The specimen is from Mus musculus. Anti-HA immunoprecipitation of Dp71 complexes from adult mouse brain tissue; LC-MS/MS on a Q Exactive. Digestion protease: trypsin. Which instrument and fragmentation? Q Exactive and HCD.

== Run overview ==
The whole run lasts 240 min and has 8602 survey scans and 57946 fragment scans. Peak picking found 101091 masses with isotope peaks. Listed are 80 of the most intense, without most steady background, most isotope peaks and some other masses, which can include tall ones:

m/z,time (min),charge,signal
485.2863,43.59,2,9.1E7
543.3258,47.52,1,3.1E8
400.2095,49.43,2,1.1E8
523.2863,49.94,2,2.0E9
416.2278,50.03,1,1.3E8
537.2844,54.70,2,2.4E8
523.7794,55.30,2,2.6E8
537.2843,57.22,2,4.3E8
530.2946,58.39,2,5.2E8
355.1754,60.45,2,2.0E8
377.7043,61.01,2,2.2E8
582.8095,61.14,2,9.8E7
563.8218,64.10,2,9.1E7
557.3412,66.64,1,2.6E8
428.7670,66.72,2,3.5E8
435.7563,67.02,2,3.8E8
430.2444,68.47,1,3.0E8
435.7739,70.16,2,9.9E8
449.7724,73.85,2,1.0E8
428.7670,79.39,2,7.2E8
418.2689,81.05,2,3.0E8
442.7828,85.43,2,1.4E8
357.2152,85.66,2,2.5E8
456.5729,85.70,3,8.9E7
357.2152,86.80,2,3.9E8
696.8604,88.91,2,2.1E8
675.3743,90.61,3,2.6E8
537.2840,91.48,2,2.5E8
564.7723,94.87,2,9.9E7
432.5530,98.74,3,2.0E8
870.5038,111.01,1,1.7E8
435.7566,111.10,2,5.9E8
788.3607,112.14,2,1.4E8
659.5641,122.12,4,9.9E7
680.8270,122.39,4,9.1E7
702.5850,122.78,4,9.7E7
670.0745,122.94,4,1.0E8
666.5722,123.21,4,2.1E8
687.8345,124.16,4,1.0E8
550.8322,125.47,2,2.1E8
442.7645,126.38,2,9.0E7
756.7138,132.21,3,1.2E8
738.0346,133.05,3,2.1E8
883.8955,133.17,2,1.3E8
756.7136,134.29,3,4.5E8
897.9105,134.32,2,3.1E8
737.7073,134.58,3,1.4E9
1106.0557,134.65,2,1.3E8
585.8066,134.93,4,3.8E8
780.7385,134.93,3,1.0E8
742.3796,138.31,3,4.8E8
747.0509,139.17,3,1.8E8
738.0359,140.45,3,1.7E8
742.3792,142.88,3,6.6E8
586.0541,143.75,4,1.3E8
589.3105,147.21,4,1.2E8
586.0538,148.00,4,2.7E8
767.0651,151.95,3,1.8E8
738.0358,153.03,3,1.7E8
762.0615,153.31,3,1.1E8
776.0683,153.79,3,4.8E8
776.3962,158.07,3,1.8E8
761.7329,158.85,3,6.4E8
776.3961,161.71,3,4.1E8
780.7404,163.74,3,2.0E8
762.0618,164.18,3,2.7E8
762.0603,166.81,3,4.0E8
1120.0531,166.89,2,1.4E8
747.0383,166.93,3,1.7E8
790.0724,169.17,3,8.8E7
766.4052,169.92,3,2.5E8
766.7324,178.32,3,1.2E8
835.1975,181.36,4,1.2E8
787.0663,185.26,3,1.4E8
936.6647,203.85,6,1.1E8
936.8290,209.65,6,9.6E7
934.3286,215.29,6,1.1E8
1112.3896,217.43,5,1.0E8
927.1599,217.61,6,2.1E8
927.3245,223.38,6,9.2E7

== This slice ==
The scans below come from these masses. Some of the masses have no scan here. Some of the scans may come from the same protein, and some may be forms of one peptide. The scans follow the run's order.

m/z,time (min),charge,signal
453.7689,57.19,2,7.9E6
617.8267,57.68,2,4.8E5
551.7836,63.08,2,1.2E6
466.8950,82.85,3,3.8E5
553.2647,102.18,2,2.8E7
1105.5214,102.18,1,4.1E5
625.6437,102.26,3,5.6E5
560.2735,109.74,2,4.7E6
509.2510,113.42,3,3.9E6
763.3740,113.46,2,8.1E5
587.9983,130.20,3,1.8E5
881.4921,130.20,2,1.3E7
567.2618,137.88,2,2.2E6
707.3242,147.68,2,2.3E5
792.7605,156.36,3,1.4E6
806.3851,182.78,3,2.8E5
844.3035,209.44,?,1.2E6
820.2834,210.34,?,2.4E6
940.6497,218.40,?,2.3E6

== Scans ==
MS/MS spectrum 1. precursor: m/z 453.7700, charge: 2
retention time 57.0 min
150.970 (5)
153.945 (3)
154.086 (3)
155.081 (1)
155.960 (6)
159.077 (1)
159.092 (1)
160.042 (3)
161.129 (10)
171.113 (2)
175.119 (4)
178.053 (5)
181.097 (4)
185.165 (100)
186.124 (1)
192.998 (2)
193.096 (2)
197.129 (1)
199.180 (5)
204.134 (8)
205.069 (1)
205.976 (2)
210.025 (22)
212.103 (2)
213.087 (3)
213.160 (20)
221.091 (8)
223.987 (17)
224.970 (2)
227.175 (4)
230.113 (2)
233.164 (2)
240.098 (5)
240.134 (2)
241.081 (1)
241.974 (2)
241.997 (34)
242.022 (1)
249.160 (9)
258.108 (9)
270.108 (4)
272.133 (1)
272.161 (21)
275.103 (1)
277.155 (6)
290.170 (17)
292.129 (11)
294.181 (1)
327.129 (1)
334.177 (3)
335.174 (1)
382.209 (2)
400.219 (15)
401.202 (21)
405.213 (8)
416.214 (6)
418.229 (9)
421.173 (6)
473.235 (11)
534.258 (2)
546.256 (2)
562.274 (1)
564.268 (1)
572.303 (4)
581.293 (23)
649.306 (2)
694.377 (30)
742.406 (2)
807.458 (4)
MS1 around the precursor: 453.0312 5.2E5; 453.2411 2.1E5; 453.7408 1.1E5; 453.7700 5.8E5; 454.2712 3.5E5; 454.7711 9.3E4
Labelled peaks: 290.170: y2, 418.229: y3, 581.293: y4, 694.377: y5, 807.458: y6, 213.160: b2, 272.161: y2-H2O, 400.219: y3-H2O, 401.202: y3-NH3, 564.268: y4-NH3, 742.406: b6-H2O, 185.165: a2, 199.180: II-CO internal, 227.175: II internal, 249.160: IY-CO internal, 277.155: IY internal, 292.129: YQ internal, 405.213: IYQ internal
Sequences that fit: {"VIIYQE(+14.02)K": "tentative", "VIIYQEK(+14.02)": "doubtful"}
Source protein: Poly(U)-binding-splicing factor PUF60 (Puf60, Q3UEB3)

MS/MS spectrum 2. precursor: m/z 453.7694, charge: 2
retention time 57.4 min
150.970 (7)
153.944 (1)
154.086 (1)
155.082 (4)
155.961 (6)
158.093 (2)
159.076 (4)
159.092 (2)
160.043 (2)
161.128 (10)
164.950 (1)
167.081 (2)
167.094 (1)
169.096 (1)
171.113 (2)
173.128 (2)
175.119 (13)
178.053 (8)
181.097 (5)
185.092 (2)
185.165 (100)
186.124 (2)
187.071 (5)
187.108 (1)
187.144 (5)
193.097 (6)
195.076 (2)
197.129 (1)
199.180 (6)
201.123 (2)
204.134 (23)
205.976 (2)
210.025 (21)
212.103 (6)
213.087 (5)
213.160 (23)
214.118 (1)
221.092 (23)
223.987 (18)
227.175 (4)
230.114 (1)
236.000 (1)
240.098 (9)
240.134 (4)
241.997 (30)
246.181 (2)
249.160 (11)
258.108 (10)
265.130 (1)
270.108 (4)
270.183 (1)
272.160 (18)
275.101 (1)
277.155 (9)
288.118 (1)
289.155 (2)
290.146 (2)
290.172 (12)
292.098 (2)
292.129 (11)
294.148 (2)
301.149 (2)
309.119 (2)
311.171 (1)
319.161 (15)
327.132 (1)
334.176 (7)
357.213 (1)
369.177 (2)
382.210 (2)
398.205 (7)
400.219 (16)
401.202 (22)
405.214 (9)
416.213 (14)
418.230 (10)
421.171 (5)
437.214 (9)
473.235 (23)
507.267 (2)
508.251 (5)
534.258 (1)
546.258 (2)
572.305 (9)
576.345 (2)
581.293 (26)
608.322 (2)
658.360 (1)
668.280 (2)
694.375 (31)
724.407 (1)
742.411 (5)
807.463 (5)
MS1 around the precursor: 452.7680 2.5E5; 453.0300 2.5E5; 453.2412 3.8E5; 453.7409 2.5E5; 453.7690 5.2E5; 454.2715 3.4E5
Labelled peaks: 290.172: y2, 418.230: y3, 581.293: y4, 694.375: y5, 807.463: y6, 213.160: b2, 272.160: y2-H2O, 400.219: y3-H2O, 401.202: y3-NH3, 742.411: b6-H2O, 185.165: a2, 405.214: IYQ internal
Sequences that fit: {"VIIYQE(+14.02)K": "leaning", "VIIYQEK(+14.02)": "doubtful"}
Source protein: Poly(U)-binding-splicing factor PUF60 (Puf60, Q3UEB3)

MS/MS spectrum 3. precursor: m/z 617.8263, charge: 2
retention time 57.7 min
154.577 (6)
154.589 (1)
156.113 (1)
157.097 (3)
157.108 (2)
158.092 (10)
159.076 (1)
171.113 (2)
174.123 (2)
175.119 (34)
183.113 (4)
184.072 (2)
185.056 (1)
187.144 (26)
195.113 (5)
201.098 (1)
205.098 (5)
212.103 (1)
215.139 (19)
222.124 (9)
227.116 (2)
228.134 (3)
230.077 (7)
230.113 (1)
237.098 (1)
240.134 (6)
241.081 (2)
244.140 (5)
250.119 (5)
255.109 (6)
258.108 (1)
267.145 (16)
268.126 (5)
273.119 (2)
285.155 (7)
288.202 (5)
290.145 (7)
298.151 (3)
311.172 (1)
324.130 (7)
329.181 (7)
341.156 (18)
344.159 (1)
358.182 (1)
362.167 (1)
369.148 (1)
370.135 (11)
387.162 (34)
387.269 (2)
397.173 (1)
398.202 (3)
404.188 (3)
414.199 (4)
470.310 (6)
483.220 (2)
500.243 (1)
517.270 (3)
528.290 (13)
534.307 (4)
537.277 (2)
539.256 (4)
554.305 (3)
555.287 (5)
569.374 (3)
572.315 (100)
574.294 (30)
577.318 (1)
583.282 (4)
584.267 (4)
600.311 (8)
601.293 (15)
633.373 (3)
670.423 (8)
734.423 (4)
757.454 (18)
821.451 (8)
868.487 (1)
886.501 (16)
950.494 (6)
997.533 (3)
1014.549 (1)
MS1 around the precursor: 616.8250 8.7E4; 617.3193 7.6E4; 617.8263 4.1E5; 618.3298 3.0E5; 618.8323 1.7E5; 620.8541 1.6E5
Labelled peaks: 175.119: y1, 288.202: y2, 387.269: y3, 534.307: y4, 633.373: y5, 734.423: y6, 821.451: y7, 950.494: y8, 157.097: b1, 285.155: b2, 414.199: b3, 157.108: y1-H2O, 158.092: y1-NH3, 470.310: y4-CH4SO, 569.374: y5-CH4SO, 670.423: y6-CH4SO, 757.454: y7-CH4SO, 886.501: y8-CH4SO, 267.145: b2-H2O, 268.126: b2-NH3, 397.173: b3-NH3, 483.220: b4-H2O, 584.267: b5-H2O
Sequences that fit: {"(+27.99)-KQESTVM(+15.99)VLR": "fairly confident"}
Source protein: Poly(U)-binding-splicing factor PUF60 (Puf60, Q3UEB3)

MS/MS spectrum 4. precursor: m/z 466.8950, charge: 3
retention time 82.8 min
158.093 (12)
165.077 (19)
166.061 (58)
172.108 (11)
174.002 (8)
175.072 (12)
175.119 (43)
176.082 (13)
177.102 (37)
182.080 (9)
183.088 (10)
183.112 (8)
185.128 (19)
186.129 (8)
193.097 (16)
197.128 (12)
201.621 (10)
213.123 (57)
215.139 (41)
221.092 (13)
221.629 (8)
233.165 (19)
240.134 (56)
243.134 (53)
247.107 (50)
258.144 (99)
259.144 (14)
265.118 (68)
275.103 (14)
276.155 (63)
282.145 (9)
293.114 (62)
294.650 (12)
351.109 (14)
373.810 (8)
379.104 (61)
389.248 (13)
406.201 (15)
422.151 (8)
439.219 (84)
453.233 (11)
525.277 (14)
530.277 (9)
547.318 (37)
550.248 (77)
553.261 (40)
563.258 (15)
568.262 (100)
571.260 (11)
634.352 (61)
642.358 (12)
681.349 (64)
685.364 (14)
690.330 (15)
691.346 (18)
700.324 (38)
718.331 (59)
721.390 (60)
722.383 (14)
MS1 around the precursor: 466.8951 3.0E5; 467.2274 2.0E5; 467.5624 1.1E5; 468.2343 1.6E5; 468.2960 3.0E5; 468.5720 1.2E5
Labelled peaks: 276.155: y2, 439.219: y3, 568.262: y4, 681.349: y5, 553.261: y9++, 166.061: b1, 571.260: b5, 718.331: b6, 258.144: y2-H2O, 550.248: y4-H2O, 406.201: y6-NH3++, 700.324: b6-H2O
Sequences that fit: {"(+27.99)-HKGYGFIEYEK": "fairly confident"}
Source protein: Poly(U)-binding-splicing factor PUF60 (Puf60, Q3UEB3)

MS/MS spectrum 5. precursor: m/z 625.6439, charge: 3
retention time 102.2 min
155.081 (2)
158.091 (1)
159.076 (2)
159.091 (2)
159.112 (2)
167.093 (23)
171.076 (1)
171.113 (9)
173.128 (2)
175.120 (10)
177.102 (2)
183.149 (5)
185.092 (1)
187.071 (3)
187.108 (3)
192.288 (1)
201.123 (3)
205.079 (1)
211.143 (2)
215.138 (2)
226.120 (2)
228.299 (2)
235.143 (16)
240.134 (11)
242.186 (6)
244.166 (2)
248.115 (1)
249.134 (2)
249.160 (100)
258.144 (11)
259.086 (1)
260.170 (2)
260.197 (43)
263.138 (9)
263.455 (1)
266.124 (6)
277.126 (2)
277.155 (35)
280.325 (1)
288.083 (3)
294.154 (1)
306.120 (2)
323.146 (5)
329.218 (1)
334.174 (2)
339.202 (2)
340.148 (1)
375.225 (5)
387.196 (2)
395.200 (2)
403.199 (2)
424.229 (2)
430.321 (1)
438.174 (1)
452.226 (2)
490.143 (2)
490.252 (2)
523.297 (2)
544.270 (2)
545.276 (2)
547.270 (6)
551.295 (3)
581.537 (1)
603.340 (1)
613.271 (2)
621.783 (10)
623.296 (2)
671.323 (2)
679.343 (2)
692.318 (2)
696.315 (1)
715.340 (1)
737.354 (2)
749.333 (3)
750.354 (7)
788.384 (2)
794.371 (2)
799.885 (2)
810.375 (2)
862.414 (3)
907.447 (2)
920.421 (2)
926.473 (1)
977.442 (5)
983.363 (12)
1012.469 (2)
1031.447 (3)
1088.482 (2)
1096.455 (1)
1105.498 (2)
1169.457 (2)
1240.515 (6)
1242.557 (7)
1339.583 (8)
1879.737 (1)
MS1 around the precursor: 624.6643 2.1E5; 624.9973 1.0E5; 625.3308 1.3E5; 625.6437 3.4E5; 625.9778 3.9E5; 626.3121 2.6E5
Labelled peaks: 260.197: y2, 375.225: y3, 547.270: y4, 749.333: y6, 862.414: y7, 977.442: y8, 1105.498: y9, 1242.557: y10, 621.783: y10++, 671.323: y11++, 750.354: y13++, 799.885: y14++, 277.155: b2, 242.186: y2-H2O, 1088.482: y9-NH3, 613.271: y10-NH3++, 249.160: a2, 159.076: AS internal, 159.112: SV-CO internal, 171.113: VA internal, 173.128: LS-CO internal, 187.108: SV internal, 201.123: LS internal, 235.143: YV-CO internal, 240.134: VAS-H2O internal, 258.144: VAS internal, 263.138: YV internal, 266.124: HQ internal, 288.083: DD(+57.02) internal, 334.174: YVA internal, 452.226: SVHQ internal, 490.143: SDD(+57.02)D internal
Sequences that fit: {"IYVASVHQDLSDD(+57.02)DIK": "tentative", "IYVASVHQDLSD(+57.02)DDIK": "doubtful"}
Source protein: Poly(U)-binding-splicing factor PUF60 (Puf60, Q3UEB3), if the peptide is right

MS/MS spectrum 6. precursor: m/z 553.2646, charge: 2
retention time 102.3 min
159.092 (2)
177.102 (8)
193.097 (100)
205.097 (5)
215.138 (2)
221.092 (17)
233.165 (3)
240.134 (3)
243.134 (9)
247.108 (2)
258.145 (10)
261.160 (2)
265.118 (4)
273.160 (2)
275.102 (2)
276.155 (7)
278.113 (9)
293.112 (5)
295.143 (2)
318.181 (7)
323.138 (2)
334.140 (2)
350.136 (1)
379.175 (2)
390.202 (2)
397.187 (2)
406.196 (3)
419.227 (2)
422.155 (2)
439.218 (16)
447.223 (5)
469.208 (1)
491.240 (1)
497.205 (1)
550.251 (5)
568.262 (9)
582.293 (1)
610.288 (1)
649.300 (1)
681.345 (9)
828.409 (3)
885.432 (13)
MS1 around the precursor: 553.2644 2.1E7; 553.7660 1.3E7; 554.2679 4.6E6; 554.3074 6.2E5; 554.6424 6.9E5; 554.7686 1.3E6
Against scan 4, the neutral mass is about 293.15 Da lighter. The peaks in common include that scan's y2, y3, y4 and y5. Shifted by that mass: that scan's b5 to 278.113 (b3 here).
Labelled peaks: 276.155: y2, 439.218: y3, 568.262: y4, 681.345: y5, 828.409: y6, 885.432: y7, 221.092: b2, 278.113: b3, 258.145: y2-H2O, 550.251: y4-H2O, 406.196: y6-NH3++, 649.300: b6-H2O, 193.097: a2, 177.102: GF-CO internal, 205.097: GF internal, 215.138: IE-CO internal, 233.165: FI-CO internal, 243.134: IE internal, 261.160: FI internal, 265.118: EY-CO internal, 275.102: EY-H2O internal, 293.112: EY internal, 318.181: GFI internal, 390.202: FIE internal, 422.155: EYE internal, 447.223: GFIE internal
Sequences that fit: {"GYGFIEYEK": "confident"}
Source protein: Poly(U)-binding-splicing factor PUF60 (Puf60, Q3UEB3)

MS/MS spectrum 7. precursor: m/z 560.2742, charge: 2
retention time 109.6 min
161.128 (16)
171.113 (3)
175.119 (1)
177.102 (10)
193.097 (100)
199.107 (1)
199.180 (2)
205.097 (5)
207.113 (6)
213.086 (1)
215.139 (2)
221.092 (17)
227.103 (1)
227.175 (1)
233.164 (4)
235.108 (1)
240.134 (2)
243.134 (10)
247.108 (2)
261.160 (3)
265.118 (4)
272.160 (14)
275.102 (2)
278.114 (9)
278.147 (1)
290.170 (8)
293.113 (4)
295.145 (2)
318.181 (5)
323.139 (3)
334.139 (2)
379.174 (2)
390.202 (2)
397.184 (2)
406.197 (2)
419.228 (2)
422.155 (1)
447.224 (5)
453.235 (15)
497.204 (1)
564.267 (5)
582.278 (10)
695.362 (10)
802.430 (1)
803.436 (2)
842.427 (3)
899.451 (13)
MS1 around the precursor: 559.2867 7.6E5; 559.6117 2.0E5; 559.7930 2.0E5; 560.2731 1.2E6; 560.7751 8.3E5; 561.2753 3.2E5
Relative to scan 6, the neutral mass is about 14.02 Da heavier. Shared peaks include scan 6's b2 and b3. Shifted by that mass: scan 6's y2 to 290.170, y3 to 453.235, y4 to 582.278, y5 to 695.362, y6 to 842.427.
Labelled peaks: 290.170: y2, 453.235: y3, 582.278: y4, 695.362: y5, 842.427: y6, 899.451: y7, 221.092: b2, 278.114: b3, 272.160: y2-H2O, 564.267: y4-H2O, 193.097: a2, 177.102: GF-CO internal, 205.097: GF internal, 215.139: IE-CO internal, 233.164: FI-CO internal, 243.134: IE internal, 261.160: FI internal, 265.118: EY-CO internal, 275.102: EY-H2O internal, 293.113: EY internal, 318.181: GFI internal, 390.202: FIE internal, 406.197: IEY internal, 447.224: GFIE internal
Sequences that fit: {"GYGFIEYE(+14.02)K": "leaning", "GYGFIEYEK(+14.02)": "doubtful"}
Source protein: Poly(U)-binding-splicing factor PUF60 (Puf60, Q3UEB3)

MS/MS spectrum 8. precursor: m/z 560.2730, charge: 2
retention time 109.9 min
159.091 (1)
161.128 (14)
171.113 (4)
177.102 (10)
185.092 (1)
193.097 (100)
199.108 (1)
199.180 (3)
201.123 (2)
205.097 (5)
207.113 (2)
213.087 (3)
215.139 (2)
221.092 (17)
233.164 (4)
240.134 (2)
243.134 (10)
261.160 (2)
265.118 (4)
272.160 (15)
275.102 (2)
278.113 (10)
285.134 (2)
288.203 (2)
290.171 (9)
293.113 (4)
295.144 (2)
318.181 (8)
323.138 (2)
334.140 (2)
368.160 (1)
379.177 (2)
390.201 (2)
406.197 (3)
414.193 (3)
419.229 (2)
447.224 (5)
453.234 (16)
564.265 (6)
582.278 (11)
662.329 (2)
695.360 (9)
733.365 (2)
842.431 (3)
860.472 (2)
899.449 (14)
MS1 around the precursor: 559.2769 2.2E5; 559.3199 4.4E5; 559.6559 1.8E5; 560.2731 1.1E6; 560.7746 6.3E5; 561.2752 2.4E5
Against scan 6, this peptide measures about 14.02 Da heavier. Recurring here: that scan's b2 and b3. Shifted by that mass: scan 6's y2 to 290.171, y3 to 453.234, y4 to 582.278, y5 to 695.360, y6 to 842.431.
Labelled peaks: 290.171: y2, 453.234: y3, 582.278: y4, 695.360: y5, 842.431: y6, 899.449: y7, 221.092: b2, 278.113: b3, 272.160: y2-H2O, 564.265: y4-H2O, 193.097: a2, 177.102: GF-CO internal, 205.097: GF internal, 215.139: IE-CO internal, 233.164: FI-CO internal, 243.134: IE internal, 261.160: FI internal, 265.118: EY-CO internal, 275.102: EY-H2O internal, 293.113: EY internal, 318.181: GFI internal, 368.160: YGF internal, 390.201: FIE internal, 406.197: IEY internal, 447.224: GFIE internal
Sequences that fit: {"GYGFIEYE(+14.02)K": "leaning", "GYGFIEYEK(+14.02)": "doubtful"}
Source protein: Poly(U)-binding-splicing factor PUF60 (Puf60, Q3UEB3)

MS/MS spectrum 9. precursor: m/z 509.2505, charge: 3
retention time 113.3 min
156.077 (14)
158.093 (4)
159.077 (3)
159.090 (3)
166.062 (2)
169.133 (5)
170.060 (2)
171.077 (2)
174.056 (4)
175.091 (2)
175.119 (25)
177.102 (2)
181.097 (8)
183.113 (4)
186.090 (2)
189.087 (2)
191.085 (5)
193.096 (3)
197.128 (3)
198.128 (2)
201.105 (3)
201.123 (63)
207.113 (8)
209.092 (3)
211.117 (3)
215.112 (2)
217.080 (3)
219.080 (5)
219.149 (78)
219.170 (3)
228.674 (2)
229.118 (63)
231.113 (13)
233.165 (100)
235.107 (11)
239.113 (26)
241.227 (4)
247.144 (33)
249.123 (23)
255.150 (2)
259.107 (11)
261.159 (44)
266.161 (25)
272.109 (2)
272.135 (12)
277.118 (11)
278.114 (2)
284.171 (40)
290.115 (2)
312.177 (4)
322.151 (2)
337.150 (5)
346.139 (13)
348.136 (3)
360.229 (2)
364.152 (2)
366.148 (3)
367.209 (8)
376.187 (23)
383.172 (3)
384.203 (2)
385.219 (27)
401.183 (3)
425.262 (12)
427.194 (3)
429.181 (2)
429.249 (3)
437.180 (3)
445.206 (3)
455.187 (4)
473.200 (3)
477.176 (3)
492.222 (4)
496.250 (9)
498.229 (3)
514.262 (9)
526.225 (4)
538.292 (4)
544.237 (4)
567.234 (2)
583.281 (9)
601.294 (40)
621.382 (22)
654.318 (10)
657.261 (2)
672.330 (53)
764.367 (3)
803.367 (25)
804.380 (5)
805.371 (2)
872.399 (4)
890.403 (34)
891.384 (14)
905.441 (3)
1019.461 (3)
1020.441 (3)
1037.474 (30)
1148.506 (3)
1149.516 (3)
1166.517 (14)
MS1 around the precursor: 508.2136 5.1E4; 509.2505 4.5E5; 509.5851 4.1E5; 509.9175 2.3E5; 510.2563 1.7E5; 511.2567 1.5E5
Labelled peaks: 284.171: y2, 385.219: y3, 514.262: y4, 601.294: y5, 672.330: y6, 803.367: y7, 890.403: y8, 1037.474: y9, 1166.517: y10, 261.159: b2, 360.229: b3, 266.161: y2-H2O, 367.209: y3-H2O, 496.250: y4-H2O, 249.123: y4-NH3++, 583.281: y5-H2O, 654.318: y6-H2O, 872.399: y8-H2O, 1019.461: y9-H2O, 1020.441: y9-NH3, 1148.506: y10-H2O, 233.165: a2, 159.077: AS internal, 189.087: SE-CO internal, 191.085: SM-CO internal, 201.123: VE-CO internal, 207.113: FS-CO internal, 211.117: TH-CO internal, 217.080: SE internal, 219.080: SM internal, 219.149: FV-CO internal, 229.118: VE internal, 235.107: FS internal, 239.113: TH internal, 247.144: FV internal, 259.107: EF-H2O internal, 277.118: EF internal, 290.115: SMA internal, 346.139: EFS-H2O internal, 348.136: FSM-H2O internal, 364.152: EFS internal, 366.148: FSM internal, 376.187: FVE internal, 455.187: SETH internal, 1149.516: y10-H2O 13C
Sequences that fit: {"IFVEFSMASETHK": "confident"}
Source protein: Poly(U)-binding-splicing factor PUF60 (Puf60, Q3UEB3)

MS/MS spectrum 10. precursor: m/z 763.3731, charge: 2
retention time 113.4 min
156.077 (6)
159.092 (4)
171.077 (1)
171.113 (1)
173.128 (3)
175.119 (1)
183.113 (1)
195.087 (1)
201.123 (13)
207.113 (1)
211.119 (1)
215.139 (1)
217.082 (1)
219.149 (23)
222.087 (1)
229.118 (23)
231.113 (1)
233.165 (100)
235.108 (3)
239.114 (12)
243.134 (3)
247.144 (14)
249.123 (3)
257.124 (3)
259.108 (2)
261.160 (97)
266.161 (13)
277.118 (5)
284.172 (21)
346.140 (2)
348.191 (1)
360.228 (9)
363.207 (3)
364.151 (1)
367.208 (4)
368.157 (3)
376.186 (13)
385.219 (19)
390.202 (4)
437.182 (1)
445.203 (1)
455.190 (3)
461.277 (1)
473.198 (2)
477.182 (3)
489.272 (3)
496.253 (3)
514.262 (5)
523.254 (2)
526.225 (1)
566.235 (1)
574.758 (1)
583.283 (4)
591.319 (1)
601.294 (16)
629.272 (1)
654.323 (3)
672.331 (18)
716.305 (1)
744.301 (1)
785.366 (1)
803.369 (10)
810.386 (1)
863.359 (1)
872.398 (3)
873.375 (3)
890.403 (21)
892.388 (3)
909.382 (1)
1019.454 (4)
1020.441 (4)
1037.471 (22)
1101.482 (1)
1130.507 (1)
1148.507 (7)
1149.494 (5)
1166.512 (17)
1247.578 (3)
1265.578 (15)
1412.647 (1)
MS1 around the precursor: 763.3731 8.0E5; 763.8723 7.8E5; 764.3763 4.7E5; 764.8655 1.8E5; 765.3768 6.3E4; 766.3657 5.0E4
The same neutral mass as scan 9, at another charge and at about the same time. The peaks in common include that scan's y3, y4, y5, y6, y7, y8, y9 and y10.
Labelled peaks: 284.172: y2, 385.219: y3, 514.262: y4, 601.294: y5, 672.331: y6, 803.369: y7, 890.403: y8, 1037.471: y9, 1166.512: y10, 1265.578: y11, 1412.647: y12, 261.160: b2, 360.228: b3, 489.272: b4, 266.161: y2-H2O, 367.208: y3-H2O, 496.253: y4-H2O, 583.283: y5-H2O, 654.323: y6-H2O, 785.366: y7-H2O, 872.398: y8-H2O, 873.375: y8-NH3, 1019.454: y9-H2O, 1020.441: y9-NH3, 1148.507: y10-H2O, 1149.494: y10-NH3, 574.758: y10-H2O++, 1247.578: y11-H2O, 233.165: a2, 461.277: a4, 201.123: VE-CO internal, 207.113: FS-CO internal, 211.119: TH-CO internal, 217.082: SE internal, 219.149: FV-CO internal, 229.118: VE internal, 235.108: FS internal, 239.114: TH internal, 247.144: FV internal, 249.123: EF-CO internal, 259.108: EF-H2O internal, 277.118: EF internal, 346.140: EFS-H2O internal, 364.151: EFS internal, 368.157: ETH internal, 376.186: FVE internal, 437.182: FSMA internal, 455.190: SETH internal, 523.254: FVEF internal
Sequences that fit: {"IFVEFSMASETHK": "confident"}
Source protein: Poly(U)-binding-splicing factor PUF60 (Puf60, Q3UEB3)

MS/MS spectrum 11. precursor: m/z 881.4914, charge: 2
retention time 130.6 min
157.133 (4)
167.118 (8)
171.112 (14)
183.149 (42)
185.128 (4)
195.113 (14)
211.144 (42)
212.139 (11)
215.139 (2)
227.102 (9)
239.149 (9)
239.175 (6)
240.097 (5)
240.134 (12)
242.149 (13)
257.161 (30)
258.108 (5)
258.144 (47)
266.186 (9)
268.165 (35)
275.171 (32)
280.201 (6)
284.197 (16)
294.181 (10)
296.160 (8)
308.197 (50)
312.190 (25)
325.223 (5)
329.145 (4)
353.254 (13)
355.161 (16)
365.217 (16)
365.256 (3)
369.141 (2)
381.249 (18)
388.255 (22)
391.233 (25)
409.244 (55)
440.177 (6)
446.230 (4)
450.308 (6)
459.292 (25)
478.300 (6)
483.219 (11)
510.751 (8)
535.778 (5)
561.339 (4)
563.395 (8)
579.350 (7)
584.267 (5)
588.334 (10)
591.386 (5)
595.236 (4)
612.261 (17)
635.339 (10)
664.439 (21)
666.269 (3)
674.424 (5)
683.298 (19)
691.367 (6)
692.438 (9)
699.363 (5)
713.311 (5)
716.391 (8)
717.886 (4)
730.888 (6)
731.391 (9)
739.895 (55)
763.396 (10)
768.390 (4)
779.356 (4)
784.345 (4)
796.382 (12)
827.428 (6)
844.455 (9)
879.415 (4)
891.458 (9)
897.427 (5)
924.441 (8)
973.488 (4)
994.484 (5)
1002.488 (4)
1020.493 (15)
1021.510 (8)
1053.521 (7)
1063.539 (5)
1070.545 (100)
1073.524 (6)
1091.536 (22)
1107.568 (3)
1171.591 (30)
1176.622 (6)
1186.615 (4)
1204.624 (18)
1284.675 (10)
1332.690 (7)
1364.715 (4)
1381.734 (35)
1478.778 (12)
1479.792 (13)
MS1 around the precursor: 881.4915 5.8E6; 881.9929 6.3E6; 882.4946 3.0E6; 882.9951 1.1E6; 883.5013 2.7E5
Labelled peaks: 275.171: y2, 388.255: y3, 459.292: y4, 588.334: y5, 716.391: y6, 844.455: y7, 973.488: y8, 1070.545: y9, 535.778: y9++, 1171.591: y10, 1284.675: y11, 1381.734: y12, 691.367: y12++, 1478.778: y13, 739.895: y13++, 171.112: b2, 284.197: b3, 381.249: b4, 478.300: b5, 591.386: b6, 692.438: b7, 257.161: y2-H2O, 258.144: y2-NH3, 699.363: y6-NH3, 827.428: y7-NH3, 1053.521: y9-NH3, 1364.715: y12-NH3, 730.888: y13-H2O++, 266.186: b3-H2O, 674.424: b7-H2O, 353.254: a4, 450.308: a5, 664.439: a7, 268.165: GLP internal, 294.181: PLT-H2O internal, 308.197: LPP internal, 312.190: PLT internal, 329.145: QEA internal, 355.161: PEQ internal, 365.217: GLPP internal, 409.244: PPLT internal, 483.219: PEQQ internal, 612.261: PEQQE internal, 635.339: PPLTPE internal, 683.298: PEQQEA internal, 731.391: y13-H2O++ 13C, 1479.792: y13 13C
Sequences that fit: {"LGLPPLTPEQQEALQK": "confident"}
Source protein: Poly(U)-binding-splicing factor PUF60 (Puf60, Q3UEB3)

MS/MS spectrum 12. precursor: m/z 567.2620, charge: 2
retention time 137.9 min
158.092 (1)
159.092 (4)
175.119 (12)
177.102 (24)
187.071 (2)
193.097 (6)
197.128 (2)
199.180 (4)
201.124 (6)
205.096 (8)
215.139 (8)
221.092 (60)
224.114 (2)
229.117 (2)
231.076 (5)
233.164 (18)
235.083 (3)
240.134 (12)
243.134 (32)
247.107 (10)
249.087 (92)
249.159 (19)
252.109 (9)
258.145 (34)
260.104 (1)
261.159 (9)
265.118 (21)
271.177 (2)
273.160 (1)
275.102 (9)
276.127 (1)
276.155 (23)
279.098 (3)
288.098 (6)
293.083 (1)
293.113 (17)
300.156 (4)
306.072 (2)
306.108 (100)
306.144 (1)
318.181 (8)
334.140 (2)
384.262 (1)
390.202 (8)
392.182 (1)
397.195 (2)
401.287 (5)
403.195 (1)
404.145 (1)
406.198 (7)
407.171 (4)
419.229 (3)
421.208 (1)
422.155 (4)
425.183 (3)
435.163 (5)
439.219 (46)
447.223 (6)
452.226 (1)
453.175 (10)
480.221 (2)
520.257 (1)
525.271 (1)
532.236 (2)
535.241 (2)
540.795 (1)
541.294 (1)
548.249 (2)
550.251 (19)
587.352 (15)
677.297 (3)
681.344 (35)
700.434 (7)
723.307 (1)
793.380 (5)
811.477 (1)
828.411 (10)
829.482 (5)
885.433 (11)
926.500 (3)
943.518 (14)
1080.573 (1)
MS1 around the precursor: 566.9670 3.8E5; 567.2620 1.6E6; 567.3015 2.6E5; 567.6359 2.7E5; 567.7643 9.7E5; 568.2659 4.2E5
Against scan 6, this peptide measures about 27.99 Da heavier. The peaks in common include scan 6's y2, y3, y5, y6 and y7. Moved by the same mass: that scan's b2 to 249.087, b3 to 306.108.
Labelled peaks: 276.155: y2, 439.219: y3, 681.344: y5, 828.411: y6, 885.433: y7, 249.087: b2, 306.108: b3, 453.175: b4, 258.145: y2-H2O, 421.208: y3-H2O, 550.251: y4-H2O, 406.198: y6-NH3++, 231.076: b2-H2O, 288.098: b3-H2O, 435.163: b4-H2O, 548.249: b5-H2O, 677.297: b6-H2O, 221.092: a2, 425.183: a4, 177.102: GF-CO internal, 205.096: GF internal, 215.139: IE-CO internal, 233.164: FI-CO internal, 243.134: IE internal, 261.159: FI internal, 265.118: EY-CO internal, 275.102: EY-H2O internal, 293.113: EY internal, 318.181: GFI internal, 390.202: FIE internal, 404.145: EYE-H2O internal, 422.155: EYE internal, 447.223: GFIE internal, 535.241: IEYE internal
Sequences that fit: {"(+27.99)-GYGFIEYEK": "fairly confident"}
Source protein: Poly(U)-binding-splicing factor PUF60 (Puf60, Q3UEB3)

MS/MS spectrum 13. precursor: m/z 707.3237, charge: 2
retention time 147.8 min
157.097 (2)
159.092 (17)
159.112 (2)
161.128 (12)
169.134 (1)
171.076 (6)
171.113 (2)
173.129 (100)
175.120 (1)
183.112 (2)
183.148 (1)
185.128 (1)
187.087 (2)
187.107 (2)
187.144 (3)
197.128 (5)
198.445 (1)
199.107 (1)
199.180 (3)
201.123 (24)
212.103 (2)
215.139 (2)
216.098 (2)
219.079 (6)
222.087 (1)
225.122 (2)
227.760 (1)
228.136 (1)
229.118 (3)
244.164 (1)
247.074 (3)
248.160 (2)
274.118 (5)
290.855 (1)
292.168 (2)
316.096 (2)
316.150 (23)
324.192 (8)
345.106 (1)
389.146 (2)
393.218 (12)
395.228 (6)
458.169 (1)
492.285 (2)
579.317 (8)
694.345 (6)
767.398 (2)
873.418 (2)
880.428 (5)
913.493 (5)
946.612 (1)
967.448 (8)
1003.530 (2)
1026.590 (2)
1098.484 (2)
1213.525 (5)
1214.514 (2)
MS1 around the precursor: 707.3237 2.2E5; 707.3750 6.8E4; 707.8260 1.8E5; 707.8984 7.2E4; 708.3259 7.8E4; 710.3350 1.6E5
Labelled peaks: no assignments
Sequences that fit: unassigned

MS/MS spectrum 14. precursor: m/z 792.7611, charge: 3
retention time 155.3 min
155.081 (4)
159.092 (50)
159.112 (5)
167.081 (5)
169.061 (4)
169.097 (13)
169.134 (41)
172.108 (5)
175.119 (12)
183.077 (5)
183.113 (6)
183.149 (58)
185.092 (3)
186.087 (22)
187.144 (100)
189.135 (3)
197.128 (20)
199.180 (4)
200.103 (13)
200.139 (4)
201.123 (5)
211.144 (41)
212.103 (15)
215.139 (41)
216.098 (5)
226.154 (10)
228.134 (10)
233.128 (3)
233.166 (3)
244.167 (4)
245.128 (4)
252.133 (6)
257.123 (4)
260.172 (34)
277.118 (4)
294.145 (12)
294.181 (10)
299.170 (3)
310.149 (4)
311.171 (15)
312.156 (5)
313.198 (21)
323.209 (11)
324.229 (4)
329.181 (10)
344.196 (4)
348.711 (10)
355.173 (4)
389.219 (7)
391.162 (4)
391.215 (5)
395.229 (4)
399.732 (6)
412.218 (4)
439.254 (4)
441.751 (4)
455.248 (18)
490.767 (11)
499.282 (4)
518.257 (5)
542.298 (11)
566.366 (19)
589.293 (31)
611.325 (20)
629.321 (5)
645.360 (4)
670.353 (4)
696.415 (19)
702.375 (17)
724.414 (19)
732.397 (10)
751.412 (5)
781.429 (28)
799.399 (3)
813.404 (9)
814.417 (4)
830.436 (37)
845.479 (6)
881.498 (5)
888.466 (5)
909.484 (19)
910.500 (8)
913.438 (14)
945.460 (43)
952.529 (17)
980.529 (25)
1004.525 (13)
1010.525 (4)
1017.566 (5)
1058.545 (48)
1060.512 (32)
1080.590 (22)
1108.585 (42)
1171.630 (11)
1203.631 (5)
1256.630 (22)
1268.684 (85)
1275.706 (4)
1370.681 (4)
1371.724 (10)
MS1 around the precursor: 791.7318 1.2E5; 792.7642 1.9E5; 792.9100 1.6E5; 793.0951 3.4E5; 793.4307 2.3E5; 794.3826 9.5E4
Labelled peaks: 189.135: y1, 260.172: y2, 389.219: y3, 518.257: y4, 589.293: y5, 702.375: y6, 830.436: y7, 945.460: y8, 1058.545: y9, 1171.630: y10, 1268.684: y11, 313.198: b3, 611.325: b6, 724.414: b7, 781.429: b8, 391.215: b8++, 909.484: b9, 455.248: b9++, 980.529: b10, 490.767: b10++, 1108.585: b11, 172.108: y1-NH3, 813.404: y7-NH3, 696.415: a7, 881.498: a9, 952.529: a10, 1080.590: a11, 257.123: GQA internal, 299.170: IGQ internal, 324.229: PII internal, 412.218: PSNI internal, 439.254: PIID internal
Sequences that fit: {"VGRPSNIGQAQPIIDQLAEEAR(+14.02)": "fairly confident", "VGRPSNIGQAQPIIDQLAEE(+14.02)AR": "doubtful"}
Source protein: Poly(U)-binding-splicing factor PUF60 (Puf60, Q3UEB3)

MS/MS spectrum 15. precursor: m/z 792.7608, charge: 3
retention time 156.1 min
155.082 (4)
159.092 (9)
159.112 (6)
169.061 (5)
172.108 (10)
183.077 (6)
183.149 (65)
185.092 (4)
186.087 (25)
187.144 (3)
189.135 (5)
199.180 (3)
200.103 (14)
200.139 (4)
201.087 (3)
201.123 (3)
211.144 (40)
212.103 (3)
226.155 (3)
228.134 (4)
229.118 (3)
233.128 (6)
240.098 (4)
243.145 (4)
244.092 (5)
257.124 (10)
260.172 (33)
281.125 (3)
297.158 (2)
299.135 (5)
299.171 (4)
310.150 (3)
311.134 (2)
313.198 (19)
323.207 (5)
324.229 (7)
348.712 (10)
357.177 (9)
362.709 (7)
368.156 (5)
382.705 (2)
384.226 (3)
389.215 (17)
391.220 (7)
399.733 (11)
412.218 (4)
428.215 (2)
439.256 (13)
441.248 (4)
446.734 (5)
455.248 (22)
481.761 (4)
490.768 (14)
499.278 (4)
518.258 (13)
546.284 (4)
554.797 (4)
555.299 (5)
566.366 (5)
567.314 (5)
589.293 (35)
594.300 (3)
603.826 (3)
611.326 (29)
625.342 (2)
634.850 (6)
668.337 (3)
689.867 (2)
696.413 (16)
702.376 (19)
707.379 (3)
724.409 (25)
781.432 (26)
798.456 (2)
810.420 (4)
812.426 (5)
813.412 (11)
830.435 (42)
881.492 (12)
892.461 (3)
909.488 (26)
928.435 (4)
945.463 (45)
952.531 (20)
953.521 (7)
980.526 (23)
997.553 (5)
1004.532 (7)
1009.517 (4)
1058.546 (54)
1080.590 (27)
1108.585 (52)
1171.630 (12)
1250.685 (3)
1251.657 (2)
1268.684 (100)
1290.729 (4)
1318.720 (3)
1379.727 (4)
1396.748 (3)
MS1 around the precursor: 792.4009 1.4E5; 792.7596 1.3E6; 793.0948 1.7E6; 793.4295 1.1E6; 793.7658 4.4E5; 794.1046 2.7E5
Same precursor as scan 14. The peaks in common include that scan's y4, y5, y6, y7, y8, y9, y10 and y11.
Labelled peaks: 189.135: y1, 260.172: y2, 389.215: y3, 518.258: y4, 589.293: y5, 702.376: y6, 830.435: y7, 945.463: y8, 1058.546: y9, 1171.630: y10, 1268.684: y11, 634.850: y11++, 1396.748: y12, 313.198: b3, 611.326: b6, 724.409: b7, 362.709: b7++, 781.432: b8, 391.220: b8++, 909.488: b9, 455.248: b9++, 980.526: b10, 490.768: b10++, 1108.585: b11, 554.797: b11++, 1318.720: b13, 172.108: y1-NH3, 243.145: y2-NH3, 812.426: y7-H2O, 813.412: y7-NH3, 928.435: y8-NH3, 1251.657: y11-NH3, 1379.727: y12-NH3, 689.867: y12-H2O++, 594.300: b6-NH3, 297.158: b6-H2O++, 707.379: b7-NH3, 382.705: b8-NH3++, 892.461: b9-NH3, 446.734: b9-NH3++, 481.761: b10-H2O++, 546.284: b11-NH3++, 696.413: a7, 881.492: a9, 952.531: a10, 1080.590: a11, 1290.729: a13, 183.077: AE-H2O internal, 183.149: PI-CO internal, 185.092: PS internal, 186.087: GQ internal, 200.103: QA internal, 200.139: NI-CO internal, 201.087: AE internal, 201.123: ID-CO internal, 211.144: PI internal, 228.134: NI internal, 229.118: ID internal, 244.092: DQ internal, 257.124: GQA internal, 281.125: PSN-H2O internal, 299.135: PSN internal, 299.171: IGQ internal, 324.229: PII internal, 357.177: IDQ internal, 412.218: PSNI internal, 428.215: DQLA internal, 439.256: PIID internal, 567.314: PIIDQ internal, 555.299: b11++ 13C
Sequences that fit: {"VGRPSNIGQAQPIIDQLAEEAR(+14.02)": "fairly confident"}
Source protein: Poly(U)-binding-splicing factor PUF60 (Puf60, Q3UEB3)

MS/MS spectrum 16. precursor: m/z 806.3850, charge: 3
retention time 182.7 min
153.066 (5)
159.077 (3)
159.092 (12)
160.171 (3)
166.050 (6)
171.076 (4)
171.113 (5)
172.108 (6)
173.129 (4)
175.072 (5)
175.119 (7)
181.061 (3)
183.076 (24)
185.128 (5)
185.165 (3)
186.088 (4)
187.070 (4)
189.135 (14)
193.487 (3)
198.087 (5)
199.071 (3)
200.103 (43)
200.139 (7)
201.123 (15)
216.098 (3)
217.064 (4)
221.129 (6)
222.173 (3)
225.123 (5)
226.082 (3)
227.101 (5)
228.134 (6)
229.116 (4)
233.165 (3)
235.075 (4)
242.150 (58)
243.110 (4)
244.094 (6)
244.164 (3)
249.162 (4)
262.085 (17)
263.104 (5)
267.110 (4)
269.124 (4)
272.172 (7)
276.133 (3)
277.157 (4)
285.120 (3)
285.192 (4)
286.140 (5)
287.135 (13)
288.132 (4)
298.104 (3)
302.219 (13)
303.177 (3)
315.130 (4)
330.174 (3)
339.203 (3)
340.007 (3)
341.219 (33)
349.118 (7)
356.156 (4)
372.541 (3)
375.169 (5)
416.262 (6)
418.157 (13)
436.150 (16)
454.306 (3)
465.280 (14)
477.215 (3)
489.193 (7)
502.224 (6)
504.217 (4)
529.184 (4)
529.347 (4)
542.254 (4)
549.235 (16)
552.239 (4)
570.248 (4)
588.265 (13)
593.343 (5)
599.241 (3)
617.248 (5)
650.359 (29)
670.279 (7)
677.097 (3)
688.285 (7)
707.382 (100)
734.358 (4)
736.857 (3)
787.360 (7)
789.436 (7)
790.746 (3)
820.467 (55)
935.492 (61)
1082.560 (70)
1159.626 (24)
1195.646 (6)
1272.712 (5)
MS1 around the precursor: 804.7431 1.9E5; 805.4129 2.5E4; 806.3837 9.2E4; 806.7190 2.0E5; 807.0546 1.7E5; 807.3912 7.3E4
Labelled peaks: 189.135: y1, 302.219: y2, 465.280: y3, 593.343: y4, 650.359: y5, 707.382: y6, 820.467: y7, 935.492: y8, 1082.560: y9, 1195.646: y10, 200.103: b2, 287.135: b3, 502.224: b5, 617.248: b6, 688.285: b7, 787.360: b8, 285.192: y2-NH3, 183.076: b2-NH3, 269.124: b3-H2O, 356.156: b4-H2O, 599.241: b6-H2O, 670.279: b7-H2O, 172.108: a2, 159.077: DA-CO internal, 171.113: AV internal, 175.072: SS internal, 186.088: GQ internal, 187.070: DA internal, 198.087: QS-H2O internal, 200.139: NL-CO internal, 201.123: DL-CO internal, 216.098: QS internal, 217.064: SM(+15.99)-H2O internal, 228.134: NL internal, 229.116: DL internal, 235.075: SM(+15.99) internal, 243.110: GGQ internal, 244.094: QD internal, 249.162: YL-CO internal, 262.085: M(+15.99)N internal, 263.104: FD internal, 277.157: YL internal, 286.140: DAV internal, 315.130: QDA internal, 349.118: SM(+15.99)N internal, 375.169: M(+15.99)NL internal, 418.157: SSQD internal, 436.150: SSM(+15.99)N internal
Sequences that fit: {"AQSSQDAVSSM(+15.99)NLFDLGGQYLR(+14.02)": "fairly confident"}
Source protein: Poly(U)-binding-splicing factor PUF60 (Puf60, Q3UEB3)

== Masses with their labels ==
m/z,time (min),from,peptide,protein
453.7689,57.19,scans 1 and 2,VIIYQE(+14.02)K (site uncertain),Puf60
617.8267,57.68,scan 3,(+27.99)-KQESTVM(+15.99)VLR,Puf60
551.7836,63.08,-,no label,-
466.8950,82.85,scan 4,(+27.99)-HKGYGFIEYEK,Puf60
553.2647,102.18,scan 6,GYGFIEYEK,Puf60
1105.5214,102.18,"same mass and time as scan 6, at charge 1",GYGFIEYEK,Puf60
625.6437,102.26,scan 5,IYVASVHQDLSDD(+57.02)DIK (only a guess),"Puf60, if the peptide is right"
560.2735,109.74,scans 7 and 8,GYGFIEYE(+14.02)K (site uncertain),Puf60
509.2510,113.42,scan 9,IFVEFSMASETHK,Puf60
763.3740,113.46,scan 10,IFVEFSMASETHK,Puf60
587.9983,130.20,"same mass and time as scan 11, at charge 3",LGLPPLTPEQQEALQK,Puf60
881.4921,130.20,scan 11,LGLPPLTPEQQEALQK,Puf60
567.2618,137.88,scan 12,(+27.99)-GYGFIEYEK,Puf60
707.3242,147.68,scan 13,no label,-
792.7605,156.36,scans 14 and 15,VGRPSNIGQAQPIIDQLAEEAR(+14.02),Puf60
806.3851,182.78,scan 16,AQSSQDAVSSM(+15.99)NLFDLGGQYLR(+14.02),Puf60
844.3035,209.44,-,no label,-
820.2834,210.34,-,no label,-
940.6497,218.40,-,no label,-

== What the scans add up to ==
- Scans 1, 2, 3, 4, 6, 7, 8, 9, 10, 11, 12, 14, 15 and 16: 8 peptides of Poly(U)-binding-splicing factor PUF60 (Puf60, Q3UEB3). These scans cover residues 59-74, 207-228, 271-303, 463-472, 501-507 and 520-532 of its 564 residues. Scan 5 may belong here too.